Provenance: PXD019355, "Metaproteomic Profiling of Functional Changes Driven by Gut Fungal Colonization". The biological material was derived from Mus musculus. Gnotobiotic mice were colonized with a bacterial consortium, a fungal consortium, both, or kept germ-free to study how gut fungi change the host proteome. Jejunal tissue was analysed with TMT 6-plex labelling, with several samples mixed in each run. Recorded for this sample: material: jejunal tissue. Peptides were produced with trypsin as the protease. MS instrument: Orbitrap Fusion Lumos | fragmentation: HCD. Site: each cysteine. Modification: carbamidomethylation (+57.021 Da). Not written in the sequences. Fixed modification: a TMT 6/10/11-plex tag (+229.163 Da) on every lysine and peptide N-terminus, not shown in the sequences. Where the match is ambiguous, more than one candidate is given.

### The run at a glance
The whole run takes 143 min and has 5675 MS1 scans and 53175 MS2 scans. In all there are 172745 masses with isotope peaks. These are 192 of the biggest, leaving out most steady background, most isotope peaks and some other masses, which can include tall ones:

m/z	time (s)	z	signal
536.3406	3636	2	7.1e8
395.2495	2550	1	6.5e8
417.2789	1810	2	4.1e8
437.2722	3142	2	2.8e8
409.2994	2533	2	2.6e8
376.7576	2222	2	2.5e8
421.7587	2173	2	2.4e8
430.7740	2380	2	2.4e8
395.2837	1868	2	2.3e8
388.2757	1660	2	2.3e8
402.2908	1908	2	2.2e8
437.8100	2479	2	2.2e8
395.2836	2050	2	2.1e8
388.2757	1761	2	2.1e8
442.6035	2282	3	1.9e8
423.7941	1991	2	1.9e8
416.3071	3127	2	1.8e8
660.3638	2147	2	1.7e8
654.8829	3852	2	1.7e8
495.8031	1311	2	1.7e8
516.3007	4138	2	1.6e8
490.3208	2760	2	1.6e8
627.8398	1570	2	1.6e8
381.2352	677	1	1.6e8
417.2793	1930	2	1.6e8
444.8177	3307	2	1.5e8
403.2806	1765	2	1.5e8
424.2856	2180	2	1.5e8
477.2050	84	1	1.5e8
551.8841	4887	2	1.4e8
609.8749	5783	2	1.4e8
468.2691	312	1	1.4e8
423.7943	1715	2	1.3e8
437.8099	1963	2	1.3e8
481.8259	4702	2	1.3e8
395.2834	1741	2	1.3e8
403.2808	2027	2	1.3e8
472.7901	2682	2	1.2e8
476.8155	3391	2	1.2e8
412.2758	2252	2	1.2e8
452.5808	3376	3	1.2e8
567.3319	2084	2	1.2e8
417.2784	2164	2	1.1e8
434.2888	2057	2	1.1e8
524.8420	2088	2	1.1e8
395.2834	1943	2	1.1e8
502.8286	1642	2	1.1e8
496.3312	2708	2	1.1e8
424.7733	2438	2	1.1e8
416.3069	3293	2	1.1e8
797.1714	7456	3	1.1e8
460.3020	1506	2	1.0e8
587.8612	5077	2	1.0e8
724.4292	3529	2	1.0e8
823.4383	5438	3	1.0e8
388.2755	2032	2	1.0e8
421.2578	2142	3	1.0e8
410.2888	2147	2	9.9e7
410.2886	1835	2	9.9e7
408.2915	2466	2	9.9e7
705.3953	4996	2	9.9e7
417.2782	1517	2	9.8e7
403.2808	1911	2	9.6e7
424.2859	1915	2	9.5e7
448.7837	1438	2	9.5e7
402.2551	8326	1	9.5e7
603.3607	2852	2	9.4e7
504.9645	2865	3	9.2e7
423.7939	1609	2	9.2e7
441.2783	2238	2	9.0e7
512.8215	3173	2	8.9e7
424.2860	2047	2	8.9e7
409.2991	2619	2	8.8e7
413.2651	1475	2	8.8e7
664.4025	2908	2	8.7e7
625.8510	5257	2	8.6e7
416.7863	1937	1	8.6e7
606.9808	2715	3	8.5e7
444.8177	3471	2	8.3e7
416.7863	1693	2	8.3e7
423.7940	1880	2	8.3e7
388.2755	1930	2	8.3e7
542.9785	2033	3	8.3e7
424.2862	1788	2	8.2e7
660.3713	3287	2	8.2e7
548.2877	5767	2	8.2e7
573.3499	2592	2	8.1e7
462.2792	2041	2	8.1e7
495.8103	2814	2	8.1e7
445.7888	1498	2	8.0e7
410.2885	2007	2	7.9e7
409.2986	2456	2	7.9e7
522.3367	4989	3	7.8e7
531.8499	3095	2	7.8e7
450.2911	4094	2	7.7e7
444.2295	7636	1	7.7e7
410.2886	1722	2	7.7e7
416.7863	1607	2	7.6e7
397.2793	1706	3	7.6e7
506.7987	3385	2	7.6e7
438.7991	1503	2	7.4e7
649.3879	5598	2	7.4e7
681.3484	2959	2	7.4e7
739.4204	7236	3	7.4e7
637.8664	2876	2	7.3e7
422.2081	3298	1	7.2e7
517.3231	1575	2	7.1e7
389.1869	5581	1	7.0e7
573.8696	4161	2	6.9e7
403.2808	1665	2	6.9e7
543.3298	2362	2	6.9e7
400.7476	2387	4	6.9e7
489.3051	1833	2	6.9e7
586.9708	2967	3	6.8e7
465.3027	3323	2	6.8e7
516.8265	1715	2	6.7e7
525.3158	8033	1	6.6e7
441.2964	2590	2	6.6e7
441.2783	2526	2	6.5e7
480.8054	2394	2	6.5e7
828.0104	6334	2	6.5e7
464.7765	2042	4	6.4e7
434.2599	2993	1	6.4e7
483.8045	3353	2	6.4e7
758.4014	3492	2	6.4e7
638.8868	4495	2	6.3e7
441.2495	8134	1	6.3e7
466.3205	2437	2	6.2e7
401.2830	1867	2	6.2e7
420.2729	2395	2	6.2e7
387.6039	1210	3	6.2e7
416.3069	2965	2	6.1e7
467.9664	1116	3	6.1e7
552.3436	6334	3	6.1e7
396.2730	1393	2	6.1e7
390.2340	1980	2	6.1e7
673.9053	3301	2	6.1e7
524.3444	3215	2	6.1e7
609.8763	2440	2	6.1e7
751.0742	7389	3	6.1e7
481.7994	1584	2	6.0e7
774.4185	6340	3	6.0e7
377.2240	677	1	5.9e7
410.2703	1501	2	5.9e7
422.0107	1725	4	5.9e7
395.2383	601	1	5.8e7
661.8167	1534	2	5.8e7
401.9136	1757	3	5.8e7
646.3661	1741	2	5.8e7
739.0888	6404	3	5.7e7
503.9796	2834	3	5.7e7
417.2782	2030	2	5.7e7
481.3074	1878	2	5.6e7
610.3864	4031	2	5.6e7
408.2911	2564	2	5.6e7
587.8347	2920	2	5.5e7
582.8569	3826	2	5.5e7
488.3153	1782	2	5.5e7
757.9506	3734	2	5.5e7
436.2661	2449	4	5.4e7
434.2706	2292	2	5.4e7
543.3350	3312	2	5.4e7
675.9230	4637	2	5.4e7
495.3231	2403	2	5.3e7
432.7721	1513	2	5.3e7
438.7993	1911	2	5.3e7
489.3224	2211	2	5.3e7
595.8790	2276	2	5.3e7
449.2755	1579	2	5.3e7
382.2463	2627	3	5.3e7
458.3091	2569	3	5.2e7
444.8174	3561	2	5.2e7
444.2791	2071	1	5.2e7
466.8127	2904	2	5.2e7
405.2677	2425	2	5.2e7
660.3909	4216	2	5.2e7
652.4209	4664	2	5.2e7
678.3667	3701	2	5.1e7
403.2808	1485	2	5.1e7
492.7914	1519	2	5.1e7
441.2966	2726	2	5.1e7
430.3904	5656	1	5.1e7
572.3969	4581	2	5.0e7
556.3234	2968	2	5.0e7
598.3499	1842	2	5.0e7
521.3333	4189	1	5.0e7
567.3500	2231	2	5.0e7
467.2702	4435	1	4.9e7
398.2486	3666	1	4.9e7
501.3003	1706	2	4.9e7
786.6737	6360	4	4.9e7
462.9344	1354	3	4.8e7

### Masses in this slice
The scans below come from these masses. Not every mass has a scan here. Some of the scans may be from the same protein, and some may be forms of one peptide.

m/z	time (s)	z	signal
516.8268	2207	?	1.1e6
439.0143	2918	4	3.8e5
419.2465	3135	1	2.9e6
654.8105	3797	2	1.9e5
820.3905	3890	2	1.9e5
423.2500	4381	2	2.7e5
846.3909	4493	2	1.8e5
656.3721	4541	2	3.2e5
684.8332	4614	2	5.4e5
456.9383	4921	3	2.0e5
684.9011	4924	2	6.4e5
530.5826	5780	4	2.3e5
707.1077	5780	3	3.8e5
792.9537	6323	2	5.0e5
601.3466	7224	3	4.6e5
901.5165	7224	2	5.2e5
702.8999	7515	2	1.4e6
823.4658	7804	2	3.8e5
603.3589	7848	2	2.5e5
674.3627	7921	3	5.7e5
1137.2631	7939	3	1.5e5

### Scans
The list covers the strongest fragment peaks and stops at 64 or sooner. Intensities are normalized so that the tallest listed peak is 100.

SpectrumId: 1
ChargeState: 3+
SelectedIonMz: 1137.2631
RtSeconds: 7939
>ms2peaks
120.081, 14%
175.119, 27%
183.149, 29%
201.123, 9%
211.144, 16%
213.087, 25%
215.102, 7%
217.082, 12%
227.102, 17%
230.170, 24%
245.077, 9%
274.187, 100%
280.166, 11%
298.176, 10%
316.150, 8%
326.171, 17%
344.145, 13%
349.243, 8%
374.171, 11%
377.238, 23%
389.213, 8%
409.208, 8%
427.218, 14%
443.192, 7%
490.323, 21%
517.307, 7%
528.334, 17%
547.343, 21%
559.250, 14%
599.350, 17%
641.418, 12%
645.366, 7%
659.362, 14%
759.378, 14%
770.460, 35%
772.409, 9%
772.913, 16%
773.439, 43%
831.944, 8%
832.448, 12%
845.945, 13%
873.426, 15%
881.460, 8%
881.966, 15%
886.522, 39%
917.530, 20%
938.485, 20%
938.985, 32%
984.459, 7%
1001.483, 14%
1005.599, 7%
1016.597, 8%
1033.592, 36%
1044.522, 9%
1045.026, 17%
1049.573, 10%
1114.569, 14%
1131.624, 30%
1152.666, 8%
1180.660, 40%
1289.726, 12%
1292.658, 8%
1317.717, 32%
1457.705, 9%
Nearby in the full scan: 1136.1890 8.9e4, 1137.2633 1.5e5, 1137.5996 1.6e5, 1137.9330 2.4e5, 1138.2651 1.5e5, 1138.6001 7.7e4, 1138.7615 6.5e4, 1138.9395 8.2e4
Explained peaks:
175.119 → y1 +R
517.307 → y5
645.366 → y6 +Q
1049.573 → y9 +YLQ
1292.658 → y11 +QD
528.334 → b3 +QGL
641.418 → b4 +L
770.460 → b5 +E
917.530 → b6 +F
1016.597 → b7 +V
1131.624 → b8 +D
120.081 → imm(F)
230.170 → whole tag
Rank 1: QGLLEFVDITATNNTSAIQDYLQQLTGAR
Confidence in the match: fairly confident
Source protein: Glutaredoxin-1 (Glrx, Q9QUH0)

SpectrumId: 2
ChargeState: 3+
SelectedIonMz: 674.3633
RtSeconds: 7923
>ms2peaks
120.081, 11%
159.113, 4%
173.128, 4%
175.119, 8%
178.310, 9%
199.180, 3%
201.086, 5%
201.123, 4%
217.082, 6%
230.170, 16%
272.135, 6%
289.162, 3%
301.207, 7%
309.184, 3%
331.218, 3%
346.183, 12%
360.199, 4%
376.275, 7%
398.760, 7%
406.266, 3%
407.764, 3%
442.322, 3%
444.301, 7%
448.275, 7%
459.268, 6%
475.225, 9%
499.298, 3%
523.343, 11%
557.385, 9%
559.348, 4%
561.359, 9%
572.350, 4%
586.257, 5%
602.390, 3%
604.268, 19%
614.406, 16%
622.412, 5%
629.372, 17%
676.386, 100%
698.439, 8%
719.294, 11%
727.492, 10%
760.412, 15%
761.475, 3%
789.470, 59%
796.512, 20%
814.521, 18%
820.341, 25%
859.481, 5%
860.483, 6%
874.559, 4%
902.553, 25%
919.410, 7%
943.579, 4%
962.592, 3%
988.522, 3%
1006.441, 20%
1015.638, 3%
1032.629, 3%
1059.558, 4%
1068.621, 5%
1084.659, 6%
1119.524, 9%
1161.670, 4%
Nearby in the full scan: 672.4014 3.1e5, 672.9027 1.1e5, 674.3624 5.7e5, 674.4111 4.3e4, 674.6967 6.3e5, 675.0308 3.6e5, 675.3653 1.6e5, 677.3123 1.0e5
Explained peaks:
175.119 → y1 +R
289.162 → y2 +N
346.183 → y3 +G
475.225 → y4 +E
604.268 → y5 +E
719.294 → y6 +D
820.341 → y7 +T
919.410 → y8 +V
1006.441 → y9 +S
1119.524 → y10 +L
301.207 → b1 +A
448.275 → b2 +F
561.359 → b3 +L
676.386 → b4 +D
789.470 → b5 +L
902.553 → b6 +L
1015.638 → b7 +L
272.135 → y2-NH3
586.257 → y5-H2O
1084.659 → b8-H2O
761.475 → a5
874.559 → a6
173.128 → internal LS-CO
201.123 → internal LS
217.082 → internal TD
120.081 → imm(F)
230.170 → whole tag
Rank 1: AFLDLLLSVTDEEGNR
Confidence in the match: confident
Source protein: Cytochrome P450 4V2 (Cyp4v2, Q9DBW0)

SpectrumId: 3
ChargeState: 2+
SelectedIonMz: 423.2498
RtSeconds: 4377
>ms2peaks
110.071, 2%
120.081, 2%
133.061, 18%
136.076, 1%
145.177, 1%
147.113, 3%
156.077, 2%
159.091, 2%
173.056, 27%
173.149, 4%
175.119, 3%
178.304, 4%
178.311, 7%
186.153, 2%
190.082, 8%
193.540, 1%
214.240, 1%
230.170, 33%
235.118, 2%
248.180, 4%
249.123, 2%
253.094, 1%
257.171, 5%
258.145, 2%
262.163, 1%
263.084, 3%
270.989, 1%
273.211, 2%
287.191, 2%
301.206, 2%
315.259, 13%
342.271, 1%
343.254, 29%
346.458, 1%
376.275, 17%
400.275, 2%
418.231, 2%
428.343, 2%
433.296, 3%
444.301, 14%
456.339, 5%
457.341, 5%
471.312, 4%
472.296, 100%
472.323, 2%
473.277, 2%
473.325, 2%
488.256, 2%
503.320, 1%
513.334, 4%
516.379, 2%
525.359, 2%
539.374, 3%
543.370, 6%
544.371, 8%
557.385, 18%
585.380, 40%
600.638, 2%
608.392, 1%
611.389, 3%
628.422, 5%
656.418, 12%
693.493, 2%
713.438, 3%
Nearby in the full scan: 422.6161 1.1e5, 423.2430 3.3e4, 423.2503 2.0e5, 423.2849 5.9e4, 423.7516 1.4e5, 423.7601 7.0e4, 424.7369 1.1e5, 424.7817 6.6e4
Explained peaks:
133.061 → y2 +GG
190.082 → y3 +G
343.254 → b1 +I
456.339 → b2 +L
656.418 → b4 +AE
713.438 → b5 +G
315.259 → a1
428.343 → a2
628.422 → a4
230.170 → whole tag
Rank 1: ILAEGGG
Confidence in the match: leaning
Source protein: Elongation factor Tu, mitochondrial (Tufm, Q8BFR5), if the peptide is right

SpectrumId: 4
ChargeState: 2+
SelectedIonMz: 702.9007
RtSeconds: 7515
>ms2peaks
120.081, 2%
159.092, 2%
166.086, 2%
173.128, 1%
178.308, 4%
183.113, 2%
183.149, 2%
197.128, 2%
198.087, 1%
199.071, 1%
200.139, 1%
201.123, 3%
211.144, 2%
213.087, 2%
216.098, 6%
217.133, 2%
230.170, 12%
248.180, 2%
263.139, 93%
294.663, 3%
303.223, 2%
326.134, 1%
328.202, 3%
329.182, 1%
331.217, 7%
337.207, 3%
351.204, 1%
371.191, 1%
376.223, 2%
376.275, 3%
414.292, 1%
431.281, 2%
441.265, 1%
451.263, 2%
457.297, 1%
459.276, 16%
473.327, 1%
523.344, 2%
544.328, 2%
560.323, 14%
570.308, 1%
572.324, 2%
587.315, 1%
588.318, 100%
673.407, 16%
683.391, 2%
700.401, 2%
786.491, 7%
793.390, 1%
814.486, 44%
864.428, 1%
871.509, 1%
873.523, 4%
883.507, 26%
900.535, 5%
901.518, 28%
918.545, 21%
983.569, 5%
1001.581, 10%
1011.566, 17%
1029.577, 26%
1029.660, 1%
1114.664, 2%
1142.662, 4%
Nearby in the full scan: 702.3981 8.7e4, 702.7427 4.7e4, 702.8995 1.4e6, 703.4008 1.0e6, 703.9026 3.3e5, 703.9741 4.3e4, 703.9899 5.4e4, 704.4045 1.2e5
Explained peaks:
166.086 → y1 +F
263.139 → y2 +P
376.223 → y3 +L
331.217 → b1 +T
459.276 → b2 +Q
588.318 → b3 +E
814.486 → b5 +IL
901.518 → b6 +S
1029.577 → b7 +Q
1142.662 → b8 +L
441.265 → b2-H2O
570.308 → b3-H2O
683.391 → b4-H2O
883.507 → b6-H2O
1011.566 → b7-H2O
303.223 → a1
431.281 → a2
560.323 → a3
786.491 → a5
873.523 → a6
1001.581 → a7
1114.664 → a8
173.128 → internal LS-CO
183.113 → internal LS-H2O
183.149 → internal LP-CO
198.087 → internal SQ-H2O
201.123 → internal LS
211.144 → internal LP
216.098 → internal SQ
329.182 → internal LSQ
371.191 → internal QEI
120.081 → imm(F)
230.170 → whole tag
Rank 1: TQEILSQLPF
Confidence in the match: confident
Source protein: Glutaredoxin-1 (Glrx, Q9QUH0)

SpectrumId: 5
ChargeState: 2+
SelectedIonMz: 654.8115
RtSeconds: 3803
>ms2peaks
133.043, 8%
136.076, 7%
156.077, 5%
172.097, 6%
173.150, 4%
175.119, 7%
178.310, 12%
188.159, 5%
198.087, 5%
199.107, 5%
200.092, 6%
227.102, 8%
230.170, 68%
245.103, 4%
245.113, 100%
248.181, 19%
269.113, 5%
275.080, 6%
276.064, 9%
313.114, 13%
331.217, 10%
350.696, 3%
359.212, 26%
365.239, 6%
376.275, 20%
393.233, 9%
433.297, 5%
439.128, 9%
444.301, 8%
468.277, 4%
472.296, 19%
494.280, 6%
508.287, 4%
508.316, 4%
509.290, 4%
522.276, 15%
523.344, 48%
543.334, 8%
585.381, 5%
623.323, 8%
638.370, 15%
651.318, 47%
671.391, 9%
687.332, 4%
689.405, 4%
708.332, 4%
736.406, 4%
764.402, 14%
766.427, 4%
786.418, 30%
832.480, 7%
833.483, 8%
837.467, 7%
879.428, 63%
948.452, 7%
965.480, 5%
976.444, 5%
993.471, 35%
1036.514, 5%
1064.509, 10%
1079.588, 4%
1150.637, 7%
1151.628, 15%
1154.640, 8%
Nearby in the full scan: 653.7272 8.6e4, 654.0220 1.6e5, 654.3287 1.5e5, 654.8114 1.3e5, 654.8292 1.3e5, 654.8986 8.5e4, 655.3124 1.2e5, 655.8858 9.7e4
Explained peaks:
245.113 → y2 +PE
393.233 → b1 +Y
522.276 → b2 +E
651.318 → b3 +E
764.402 → b4 +I
879.428 → b5 +D
993.471 → b6 +N
1064.509 → b7 +A
227.102 → y2-H2O
976.444 → b6-NH3
365.239 → a1
494.280 → a2
623.323 → a3
736.406 → a4
965.480 → a6
1036.514 → a7
136.076 → imm(Y)
230.170 → whole tag
Rank 1: YEEIDNAPE
Confidence in the match: confident
Source protein: Elongation factor Tu, mitochondrial (Tufm, Q8BFR5)

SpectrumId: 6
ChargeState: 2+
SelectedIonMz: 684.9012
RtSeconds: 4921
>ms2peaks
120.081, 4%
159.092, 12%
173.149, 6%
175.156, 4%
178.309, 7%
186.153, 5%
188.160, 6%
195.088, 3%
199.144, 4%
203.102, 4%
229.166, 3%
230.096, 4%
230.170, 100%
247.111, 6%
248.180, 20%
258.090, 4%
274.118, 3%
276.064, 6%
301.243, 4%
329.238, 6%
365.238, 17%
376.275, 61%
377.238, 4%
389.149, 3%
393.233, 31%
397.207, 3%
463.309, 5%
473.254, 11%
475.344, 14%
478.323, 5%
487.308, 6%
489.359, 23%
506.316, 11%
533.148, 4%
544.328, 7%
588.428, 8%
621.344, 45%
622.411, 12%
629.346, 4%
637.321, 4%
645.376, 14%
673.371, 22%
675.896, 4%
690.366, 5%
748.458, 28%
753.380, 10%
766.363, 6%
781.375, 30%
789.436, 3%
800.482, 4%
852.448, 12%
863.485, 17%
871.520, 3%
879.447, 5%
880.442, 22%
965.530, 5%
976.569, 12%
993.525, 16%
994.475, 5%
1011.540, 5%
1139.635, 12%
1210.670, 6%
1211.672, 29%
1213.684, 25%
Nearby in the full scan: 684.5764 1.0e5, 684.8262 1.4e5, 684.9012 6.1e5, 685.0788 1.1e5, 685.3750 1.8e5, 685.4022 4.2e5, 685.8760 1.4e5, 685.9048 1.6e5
Explained peaks:
376.275 → y1 +K
489.359 → y2 +I
588.428 → y3 +V
748.458 → y4 +C
863.485 → y5 +D
976.569 → y6 +L
393.233 → b1 +Y
506.316 → b2 +L
621.344 → b3 +D
781.375 → b4 +C
880.442 → b5 +V
993.525 → b6 +I
365.238 → a1
478.323 → a2
753.380 → a4
852.448 → a5
965.530 → a6
675.896 → precursor-H2O^2+
276.064 → internal DC
389.149 → internal LDC
230.170 → whole tag
Rank 1: YLDCVIK
Confidence in the match: confident
Source protein: Cytochrome P450 4V2 (Cyp4v2, Q9DBW0) (or a close relative)

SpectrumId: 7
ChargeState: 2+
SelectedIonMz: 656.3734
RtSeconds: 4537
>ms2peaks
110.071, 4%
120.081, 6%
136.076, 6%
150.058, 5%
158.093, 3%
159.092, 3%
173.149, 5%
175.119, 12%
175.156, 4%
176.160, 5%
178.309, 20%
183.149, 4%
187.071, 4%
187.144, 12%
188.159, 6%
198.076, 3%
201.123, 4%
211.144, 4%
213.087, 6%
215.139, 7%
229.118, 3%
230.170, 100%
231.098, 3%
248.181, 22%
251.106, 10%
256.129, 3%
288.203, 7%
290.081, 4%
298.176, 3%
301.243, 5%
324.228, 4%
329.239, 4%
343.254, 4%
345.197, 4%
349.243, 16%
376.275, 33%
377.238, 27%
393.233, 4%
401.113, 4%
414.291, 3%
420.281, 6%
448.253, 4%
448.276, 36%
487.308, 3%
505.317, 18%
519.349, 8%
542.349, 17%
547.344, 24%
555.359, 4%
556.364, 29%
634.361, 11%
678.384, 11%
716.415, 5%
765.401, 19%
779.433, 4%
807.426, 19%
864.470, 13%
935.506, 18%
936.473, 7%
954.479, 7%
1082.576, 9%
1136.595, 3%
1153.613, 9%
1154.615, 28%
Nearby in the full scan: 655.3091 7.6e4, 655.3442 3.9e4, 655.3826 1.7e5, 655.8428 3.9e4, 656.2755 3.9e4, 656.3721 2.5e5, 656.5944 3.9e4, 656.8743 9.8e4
Explained peaks:
376.275 → y1 +K
505.317 → y2 +E
634.361 → y3 +E
765.401 → y4 +M
864.470 → y5 +V
935.506 → y6 +A
377.238 → b1 +F
448.276 → b2 +A
547.344 → b3 +V
678.384 → b4 +M
807.426 → b5 +E
936.473 → b6 +E
487.308 → y2-H2O
349.243 → a1
420.281 → a2
519.349 → a3
779.433 → a5
120.081 → imm(F)
230.170 → whole tag
Rank 1: FAVMEEK
Confidence in the match: confident
Source protein: Cytochrome P450 4V2 (Cyp4v2, Q9DBW0)

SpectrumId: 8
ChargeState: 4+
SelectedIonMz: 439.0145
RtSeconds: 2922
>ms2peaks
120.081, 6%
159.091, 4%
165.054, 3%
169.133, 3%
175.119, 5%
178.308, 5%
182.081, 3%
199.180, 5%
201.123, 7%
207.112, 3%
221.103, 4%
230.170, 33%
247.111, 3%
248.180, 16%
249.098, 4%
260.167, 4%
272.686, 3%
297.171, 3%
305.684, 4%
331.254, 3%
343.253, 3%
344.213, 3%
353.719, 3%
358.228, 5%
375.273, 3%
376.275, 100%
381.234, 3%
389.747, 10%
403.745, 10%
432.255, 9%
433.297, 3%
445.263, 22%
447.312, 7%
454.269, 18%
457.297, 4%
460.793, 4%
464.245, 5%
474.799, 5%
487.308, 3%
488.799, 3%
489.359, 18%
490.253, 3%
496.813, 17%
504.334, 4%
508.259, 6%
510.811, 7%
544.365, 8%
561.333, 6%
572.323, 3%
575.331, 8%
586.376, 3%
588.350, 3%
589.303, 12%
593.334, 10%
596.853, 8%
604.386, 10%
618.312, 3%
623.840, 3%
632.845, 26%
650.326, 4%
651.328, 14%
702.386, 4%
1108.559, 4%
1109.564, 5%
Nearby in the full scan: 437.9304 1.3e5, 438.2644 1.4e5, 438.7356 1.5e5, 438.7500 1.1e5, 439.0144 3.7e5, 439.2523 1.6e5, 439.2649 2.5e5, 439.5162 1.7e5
Explained peaks:
376.275 → y1 +K
489.359 → y2 +L
604.386 → y3 +D
305.684 → b3^2+ +SHR
403.745 → b5^2+ +PV
510.811 → b7^2+ +TL
575.331 → b8^2+ +E
632.845 → b9^2+ +D
586.376 → y3-H2O
593.334 → b3-NH3
297.171 → b3-NH3^2+
445.263 → b6-H2O^2+
623.840 → b9-H2O^2+
201.123 → internal VT
230.170 → whole tag
Rank 1: SHRPVTLEDLK
Confidence in the match: confident
Source protein: Cytochrome P450 4V2 (Cyp4v2, Q9DBW0)

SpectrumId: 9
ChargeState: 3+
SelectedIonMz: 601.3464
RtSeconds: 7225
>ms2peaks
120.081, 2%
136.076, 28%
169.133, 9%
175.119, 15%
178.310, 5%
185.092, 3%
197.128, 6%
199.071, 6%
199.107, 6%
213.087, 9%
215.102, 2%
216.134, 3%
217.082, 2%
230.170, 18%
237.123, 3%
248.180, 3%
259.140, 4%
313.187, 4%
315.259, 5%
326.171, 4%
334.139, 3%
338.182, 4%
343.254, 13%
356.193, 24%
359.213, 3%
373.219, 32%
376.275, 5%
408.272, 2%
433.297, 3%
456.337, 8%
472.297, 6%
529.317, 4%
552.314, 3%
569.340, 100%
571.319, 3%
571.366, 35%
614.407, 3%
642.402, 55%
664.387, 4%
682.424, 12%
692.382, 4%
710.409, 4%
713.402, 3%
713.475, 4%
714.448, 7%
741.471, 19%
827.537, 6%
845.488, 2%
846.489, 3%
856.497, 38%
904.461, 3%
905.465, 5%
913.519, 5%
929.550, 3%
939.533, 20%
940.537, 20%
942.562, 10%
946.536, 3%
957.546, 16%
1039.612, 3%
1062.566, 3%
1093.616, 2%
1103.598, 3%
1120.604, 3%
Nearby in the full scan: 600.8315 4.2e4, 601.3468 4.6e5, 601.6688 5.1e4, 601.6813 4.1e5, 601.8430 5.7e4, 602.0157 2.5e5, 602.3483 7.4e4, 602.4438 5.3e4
Explained peaks:
175.119 → y1 +R
373.219 → y3 +PT
569.340 → y5 +PV
682.424 → y6 +I
845.488 → y7 +Y
946.536 → y8 +T
343.254 → b1 +L
456.337 → b2 +L
571.366 → b3 +D
642.402 → b4 +A
741.471 → b5 +V
856.497 → b6 +D
957.546 → b7 +T
1120.604 → b8 +Y
259.140 → y2-NH3
356.193 → y3-NH3
552.314 → y5-NH3
939.533 → b7-H2O
315.259 → a1
614.407 → a4
713.475 → a5
929.550 → a7
169.133 → internal PV-CO
197.128 → internal PV
199.071 → internal DT-H2O
199.107 → internal PT
215.102 → internal VD
217.082 → internal DT
136.076 → imm(Y)
230.170 → whole tag
940.537 → b7-H2O 13C
Rank 1: LLDAVDTYIPVPTR
Confidence in the match: confident
Source protein: Elongation factor Tu, mitochondrial (Tufm, Q8BFR5)

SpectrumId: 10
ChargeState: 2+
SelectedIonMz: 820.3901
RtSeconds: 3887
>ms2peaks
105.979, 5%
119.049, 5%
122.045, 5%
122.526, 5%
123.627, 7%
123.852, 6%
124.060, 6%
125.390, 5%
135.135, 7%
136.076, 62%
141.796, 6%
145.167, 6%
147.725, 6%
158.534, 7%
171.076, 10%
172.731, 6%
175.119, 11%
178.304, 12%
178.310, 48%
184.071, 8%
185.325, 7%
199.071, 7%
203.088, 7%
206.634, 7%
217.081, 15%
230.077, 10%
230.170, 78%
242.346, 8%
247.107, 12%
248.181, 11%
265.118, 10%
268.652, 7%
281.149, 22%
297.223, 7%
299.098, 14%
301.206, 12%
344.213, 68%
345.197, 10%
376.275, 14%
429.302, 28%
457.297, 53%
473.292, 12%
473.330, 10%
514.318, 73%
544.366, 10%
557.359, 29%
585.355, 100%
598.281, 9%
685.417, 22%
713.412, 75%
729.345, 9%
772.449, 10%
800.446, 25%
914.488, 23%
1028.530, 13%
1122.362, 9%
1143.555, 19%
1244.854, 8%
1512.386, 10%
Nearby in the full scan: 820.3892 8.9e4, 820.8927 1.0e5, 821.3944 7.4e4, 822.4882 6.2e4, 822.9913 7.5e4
Explained peaks:
281.149 → y2 +YV
344.213 → b1 +N
457.297 → b2 +I
514.318 → b3 +G
585.355 → b4 +A
713.412 → b5 +Q
800.446 → b6 +S
914.488 → b7 +N
1028.530 → b8 +N
1143.555 → b9 +D
429.302 → a2
557.359 → a4
685.417 → a5
772.449 → a6
199.071 → internal SE-H2O
217.081 → internal SE
230.077 → internal ND
136.076 → imm(Y)
230.170 → whole tag
Rank 1: NIGAQSNNDSEYV
Confidence in the match: confident
Source protein: Cytochrome P450 4V2 (Cyp4v2, Q9DBW0)

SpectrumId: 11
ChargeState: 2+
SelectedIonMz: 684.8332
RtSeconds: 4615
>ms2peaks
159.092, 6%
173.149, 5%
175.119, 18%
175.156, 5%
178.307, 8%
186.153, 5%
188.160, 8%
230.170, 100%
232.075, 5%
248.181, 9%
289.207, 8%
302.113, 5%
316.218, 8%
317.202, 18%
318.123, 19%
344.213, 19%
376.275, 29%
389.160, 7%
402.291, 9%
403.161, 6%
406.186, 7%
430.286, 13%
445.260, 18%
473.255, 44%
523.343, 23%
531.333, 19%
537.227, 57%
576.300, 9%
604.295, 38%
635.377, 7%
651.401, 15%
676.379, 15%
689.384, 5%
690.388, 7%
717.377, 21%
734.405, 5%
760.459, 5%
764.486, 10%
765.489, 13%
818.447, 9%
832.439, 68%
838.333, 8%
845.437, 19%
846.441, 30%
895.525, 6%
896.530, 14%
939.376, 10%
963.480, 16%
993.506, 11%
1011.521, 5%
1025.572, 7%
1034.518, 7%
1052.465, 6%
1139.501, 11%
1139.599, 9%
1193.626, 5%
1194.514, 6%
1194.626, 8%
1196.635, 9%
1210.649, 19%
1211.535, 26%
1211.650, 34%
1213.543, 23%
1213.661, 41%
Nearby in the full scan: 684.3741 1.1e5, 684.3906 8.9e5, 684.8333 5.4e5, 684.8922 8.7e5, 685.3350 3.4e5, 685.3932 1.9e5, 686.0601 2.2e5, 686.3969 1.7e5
Explained peaks:
175.119 → y1 +R
406.186 → y3 +AC
537.227 → y4 +M
838.333 → y6 +WD
939.376 → y7 +T
1052.465 → y8 +L
317.202 → b1 +S
430.286 → b2 +L
531.333 → b3 +T
832.439 → b5 +WD
963.480 → b6 +M
1034.518 → b7 +A
318.123 → y2-NH3
389.160 → y3-NH3
289.207 → a1
402.291 → a2
403.161 → internal TWD
159.092 → imm(W)
230.170 → whole tag
Rank 1: SLTWDMACR
Confidence in the match: confident
Source protein: Elongation factor Tu, mitochondrial (Tufm, Q8BFR5)

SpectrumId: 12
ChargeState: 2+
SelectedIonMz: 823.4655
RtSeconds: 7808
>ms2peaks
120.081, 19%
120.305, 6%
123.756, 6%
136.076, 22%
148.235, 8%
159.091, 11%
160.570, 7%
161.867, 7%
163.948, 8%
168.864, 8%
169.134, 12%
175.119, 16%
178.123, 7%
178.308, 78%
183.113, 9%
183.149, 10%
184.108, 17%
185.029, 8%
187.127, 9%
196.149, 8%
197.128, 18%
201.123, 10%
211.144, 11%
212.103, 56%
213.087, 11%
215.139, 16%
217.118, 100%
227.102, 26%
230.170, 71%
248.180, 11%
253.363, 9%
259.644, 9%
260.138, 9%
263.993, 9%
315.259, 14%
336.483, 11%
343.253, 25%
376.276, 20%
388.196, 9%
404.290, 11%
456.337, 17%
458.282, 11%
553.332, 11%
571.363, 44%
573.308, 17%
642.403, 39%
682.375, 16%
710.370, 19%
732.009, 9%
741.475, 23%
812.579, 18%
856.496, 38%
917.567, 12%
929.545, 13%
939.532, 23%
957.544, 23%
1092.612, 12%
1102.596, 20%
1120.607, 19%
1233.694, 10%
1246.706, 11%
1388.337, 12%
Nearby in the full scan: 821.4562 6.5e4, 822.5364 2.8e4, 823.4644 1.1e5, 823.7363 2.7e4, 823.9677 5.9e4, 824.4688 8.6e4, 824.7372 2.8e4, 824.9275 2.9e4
Against scan 9, the neutral mass is about 156.10 Da lighter. Recurring here: that scan's b1, b2, b3, b4, b5, b6, b7 and b8. Moved by the same mass: that scan's y3 to 217.118 (y2 here).
Explained peaks:
217.118 → y2 +PT
343.253 → b1 +L
456.337 → b2 +L
571.363 → b3 +D
642.403 → b4 +A
741.475 → b5 +V
856.496 → b6 +D
957.544 → b7 +T
1120.607 → b8 +Y
1233.694 → b9 +I
939.532 → b7-H2O
1102.596 → b8-H2O
315.259 → a1
929.545 → a7
1092.612 → a8
136.076 → imm(Y)
230.170 → whole tag
Rank 1: LLDAVDTYIPVPT
Confidence in the match: confident
Source protein: Elongation factor Tu, mitochondrial (Tufm, Q8BFR5)

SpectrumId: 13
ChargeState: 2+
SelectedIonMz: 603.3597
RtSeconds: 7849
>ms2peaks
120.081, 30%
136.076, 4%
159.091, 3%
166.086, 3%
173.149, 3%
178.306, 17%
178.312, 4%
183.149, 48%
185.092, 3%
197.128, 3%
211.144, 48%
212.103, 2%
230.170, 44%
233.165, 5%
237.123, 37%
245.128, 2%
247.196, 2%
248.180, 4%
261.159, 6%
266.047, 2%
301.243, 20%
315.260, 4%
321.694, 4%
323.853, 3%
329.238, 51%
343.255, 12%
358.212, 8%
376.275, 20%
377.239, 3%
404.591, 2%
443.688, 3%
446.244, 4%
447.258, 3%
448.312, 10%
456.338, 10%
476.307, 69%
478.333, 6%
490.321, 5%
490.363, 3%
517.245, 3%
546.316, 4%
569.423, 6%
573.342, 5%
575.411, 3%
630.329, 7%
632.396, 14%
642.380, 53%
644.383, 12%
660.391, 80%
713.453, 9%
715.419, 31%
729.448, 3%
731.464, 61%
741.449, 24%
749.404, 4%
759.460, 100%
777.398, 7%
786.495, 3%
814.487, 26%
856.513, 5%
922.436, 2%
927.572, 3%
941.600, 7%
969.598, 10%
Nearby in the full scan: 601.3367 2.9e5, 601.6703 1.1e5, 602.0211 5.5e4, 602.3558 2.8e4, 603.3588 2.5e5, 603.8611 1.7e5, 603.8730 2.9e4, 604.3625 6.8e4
Explained peaks:
237.123 → y2 +FA
447.258 → y4 +PL
329.238 → b1 +V
476.307 → b2 +F
660.391 → b4 +PS
759.460 → b5 +V
856.513 → b6 +P
969.598 → b7 +L
642.380 → b4-H2O
741.449 → b5-H2O
301.243 → a1
448.312 → a2
632.396 → a4
731.464 → a5
941.600 → a7
183.149 → internal PL-CO
185.092 → internal PS
197.128 → internal VP
211.144 → internal PL
233.165 → internal LF-CO
245.128 → internal FP
261.159 → internal LF
358.212 → internal PLF
120.081 → imm(F)
230.170 → whole tag
Rank 1: VFPSVPLFA
Confidence in the match: confident
Source protein: Cytochrome P450 4V2 (Cyp4v2, Q9DBW0)

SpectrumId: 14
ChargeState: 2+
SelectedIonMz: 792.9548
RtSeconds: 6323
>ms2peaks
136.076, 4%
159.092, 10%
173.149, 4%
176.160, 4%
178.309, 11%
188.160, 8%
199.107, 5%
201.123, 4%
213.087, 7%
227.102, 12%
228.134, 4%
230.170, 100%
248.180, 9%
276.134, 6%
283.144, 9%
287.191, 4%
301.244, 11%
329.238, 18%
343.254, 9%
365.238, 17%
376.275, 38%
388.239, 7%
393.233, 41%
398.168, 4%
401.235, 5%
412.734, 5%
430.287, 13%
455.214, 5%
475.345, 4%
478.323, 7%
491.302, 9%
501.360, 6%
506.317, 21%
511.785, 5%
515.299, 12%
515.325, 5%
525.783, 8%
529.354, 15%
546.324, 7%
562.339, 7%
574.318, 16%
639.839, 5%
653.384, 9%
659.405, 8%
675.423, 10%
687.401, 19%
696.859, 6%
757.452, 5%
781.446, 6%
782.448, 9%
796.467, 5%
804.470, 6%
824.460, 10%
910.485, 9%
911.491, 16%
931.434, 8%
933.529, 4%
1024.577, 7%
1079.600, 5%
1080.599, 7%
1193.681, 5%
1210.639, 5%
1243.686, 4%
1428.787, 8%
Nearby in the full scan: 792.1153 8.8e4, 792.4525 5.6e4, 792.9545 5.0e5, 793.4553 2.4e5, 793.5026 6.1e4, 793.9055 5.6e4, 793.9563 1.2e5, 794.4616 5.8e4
Explained peaks:
376.275 → y1 +K
491.302 → y2 +D
562.339 → y3 +A
675.423 → y4 +L
804.470 → y5 +E
1079.600 → y7 +FQ
393.233 → b1 +Y
506.317 → b2 +I
653.384 → b3 +F
781.446 → b4 +Q
910.485 → b5 +E
365.238 → a1
478.323 → a2
136.076 → imm(Y)
230.170 → whole tag
Rank 1: YIFQELADK
Confidence in the match: confident
Source protein: Coatomer subunit epsilon (Cope, O89079)

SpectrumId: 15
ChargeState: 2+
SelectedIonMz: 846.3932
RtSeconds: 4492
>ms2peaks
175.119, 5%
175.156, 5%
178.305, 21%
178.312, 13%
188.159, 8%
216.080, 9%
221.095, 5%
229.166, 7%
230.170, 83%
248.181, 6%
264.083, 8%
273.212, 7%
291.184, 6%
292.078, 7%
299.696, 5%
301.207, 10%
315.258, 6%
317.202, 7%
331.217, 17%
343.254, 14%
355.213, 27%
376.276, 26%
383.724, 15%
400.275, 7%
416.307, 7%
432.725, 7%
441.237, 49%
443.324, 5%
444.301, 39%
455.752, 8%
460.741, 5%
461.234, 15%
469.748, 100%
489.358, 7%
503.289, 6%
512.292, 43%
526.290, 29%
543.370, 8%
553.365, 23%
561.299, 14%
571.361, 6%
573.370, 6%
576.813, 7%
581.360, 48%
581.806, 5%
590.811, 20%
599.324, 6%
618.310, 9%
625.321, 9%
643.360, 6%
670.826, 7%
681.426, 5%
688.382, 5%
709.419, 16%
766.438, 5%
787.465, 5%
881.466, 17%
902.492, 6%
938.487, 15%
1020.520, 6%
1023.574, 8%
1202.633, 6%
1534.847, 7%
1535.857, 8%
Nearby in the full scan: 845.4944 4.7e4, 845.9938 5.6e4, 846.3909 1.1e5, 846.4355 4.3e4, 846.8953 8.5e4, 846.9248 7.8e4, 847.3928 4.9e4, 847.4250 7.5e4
Explained peaks:
221.095 → y2 +AM
331.217 → b1 +T
444.301 → b2 +L
581.360 → b3 +H
709.419 → b4 +Q
766.438 → b5 +G
881.466 → b6 +D
441.237 → b6^2+
938.487 → b7 +G
469.748 → b7^2+
526.290 → b8^2+ +L
590.811 → b9^2+ +E
670.826 → b10^2+ +C
432.725 → b6-NH3^2+
460.741 → b7-H2O^2+
461.234 → b7-NH3^2+
581.806 → b9-H2O^2+
416.307 → a2
553.365 → a3
681.426 → a4
264.083 → internal CM-CO
292.078 → internal CM
230.170 → whole tag
Rank 1: TLHQGDGLECMAM
Confidence in the match: confident
Source protein: Coatomer subunit epsilon (Cope, O89079)

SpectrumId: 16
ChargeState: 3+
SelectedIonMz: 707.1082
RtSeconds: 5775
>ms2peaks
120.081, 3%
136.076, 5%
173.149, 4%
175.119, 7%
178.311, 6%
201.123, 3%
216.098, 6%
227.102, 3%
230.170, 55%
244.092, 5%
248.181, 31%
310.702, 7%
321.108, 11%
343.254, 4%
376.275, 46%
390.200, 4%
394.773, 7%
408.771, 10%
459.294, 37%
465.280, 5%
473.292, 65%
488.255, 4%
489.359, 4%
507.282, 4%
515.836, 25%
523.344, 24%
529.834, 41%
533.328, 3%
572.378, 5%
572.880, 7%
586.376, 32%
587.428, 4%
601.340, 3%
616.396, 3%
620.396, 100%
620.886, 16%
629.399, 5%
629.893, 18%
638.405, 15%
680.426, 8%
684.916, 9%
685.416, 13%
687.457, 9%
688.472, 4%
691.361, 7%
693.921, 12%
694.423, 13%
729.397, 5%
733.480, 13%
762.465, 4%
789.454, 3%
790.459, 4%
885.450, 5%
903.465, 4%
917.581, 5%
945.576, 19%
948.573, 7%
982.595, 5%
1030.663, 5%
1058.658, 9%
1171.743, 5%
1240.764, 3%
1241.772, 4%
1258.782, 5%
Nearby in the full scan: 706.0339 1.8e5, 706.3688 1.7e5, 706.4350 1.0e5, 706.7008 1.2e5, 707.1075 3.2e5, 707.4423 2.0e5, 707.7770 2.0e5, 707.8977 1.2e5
Explained peaks:
376.275 → y1 +K
523.344 → y2 +F
620.396 → y3 +P
310.702 → y3^2+
733.480 → y4 +L
948.573 → y6 +SQ
587.428 → b1 +K
688.472 → b2 +T
408.771 → b3^2+ +Q
945.576 → b4 +E
473.292 → b4^2+
1058.658 → b5 +I
529.834 → b5^2+
1171.743 → b6 +L
586.376 → b6^2+
1258.782 → b7 +S
629.893 → b7^2+
693.921 → b8^2+ +Q
1240.764 → b7-H2O
620.886 → b7-H2O^2+
684.916 → b8-H2O^2+
917.581 → a4
1030.663 → a5
201.123 → internal LS
216.098 → internal SQ
120.081 → imm(F)
230.170 → whole tag
685.416 → b8-H2O^2+ 13C
694.423 → b8^2+ 13C
1241.772 → b7-H2O 13C
Rank 1: KTQEILSQLPFK
Confidence in the match: confident
Source protein: Glutaredoxin-1 (Glrx, Q9QUH0)

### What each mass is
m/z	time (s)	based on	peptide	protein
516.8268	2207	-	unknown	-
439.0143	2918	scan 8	SHRPVTLEDLK	Cyp4v2
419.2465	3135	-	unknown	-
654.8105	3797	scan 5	YEEIDNAPE	Tufm
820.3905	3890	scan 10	NIGAQSNNDSEYV	Cyp4v2
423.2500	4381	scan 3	ILAEGGG (uncertain)	Tufm, if the peptide is right
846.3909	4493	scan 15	TLHQGDGLECMAM	Cope
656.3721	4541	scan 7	FAVMEEK	Cyp4v2
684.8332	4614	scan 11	SLTWDMACR	Tufm
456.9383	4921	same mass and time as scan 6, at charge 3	YLDCVIK	Cyp4v2 (or a close relative)
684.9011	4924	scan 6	YLDCVIK	Cyp4v2 (or a close relative)
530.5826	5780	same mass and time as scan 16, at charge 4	KTQEILSQLPFK	Glrx
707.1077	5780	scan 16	KTQEILSQLPFK	Glrx
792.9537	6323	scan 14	YIFQELADK	Cope
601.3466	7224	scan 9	LLDAVDTYIPVPTR	Tufm
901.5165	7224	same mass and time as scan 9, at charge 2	LLDAVDTYIPVPTR	Tufm
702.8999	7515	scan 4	TQEILSQLPF	Glrx
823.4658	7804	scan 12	LLDAVDTYIPVPT	Tufm
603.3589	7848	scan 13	VFPSVPLFA	Cyp4v2
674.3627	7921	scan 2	AFLDLLLSVTDEEGNR	Cyp4v2
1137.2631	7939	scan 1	QGLLEFVDITATNNTSAIQDYLQQLTGAR	Glrx

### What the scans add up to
- Scans 1, 4 and 16: 3 peptides of Glutaredoxin-1 (Glrx, Q9QUH0). These scans cover residues 28-68 of its 107 residues.
- Scans 2, 6, 7, 8, 10 and 13: 6 peptides of Cytochrome P450 4V2 (Cyp4v2, Q9DBW0). These scans cover residues 208-220, 298-313, 366-376, 380-386, 391-399 and 472-478 of its 525 residues. 1 of the peptides could also come from a close relative.
- Scans 5, 9, 11 and 12: 4 peptides of Elongation factor Tu, mitochondrial (Tufm, Q8BFR5). These scans cover residues 92-100, 239-252 and 380-388 of its 452 residues. Scan 3 may belong here too.
- Scans 14 and 15: 2 peptides of Coatomer subunit epsilon (Cope, O89079). These scans cover residues 139-151 and 203-211 of its 308 residues.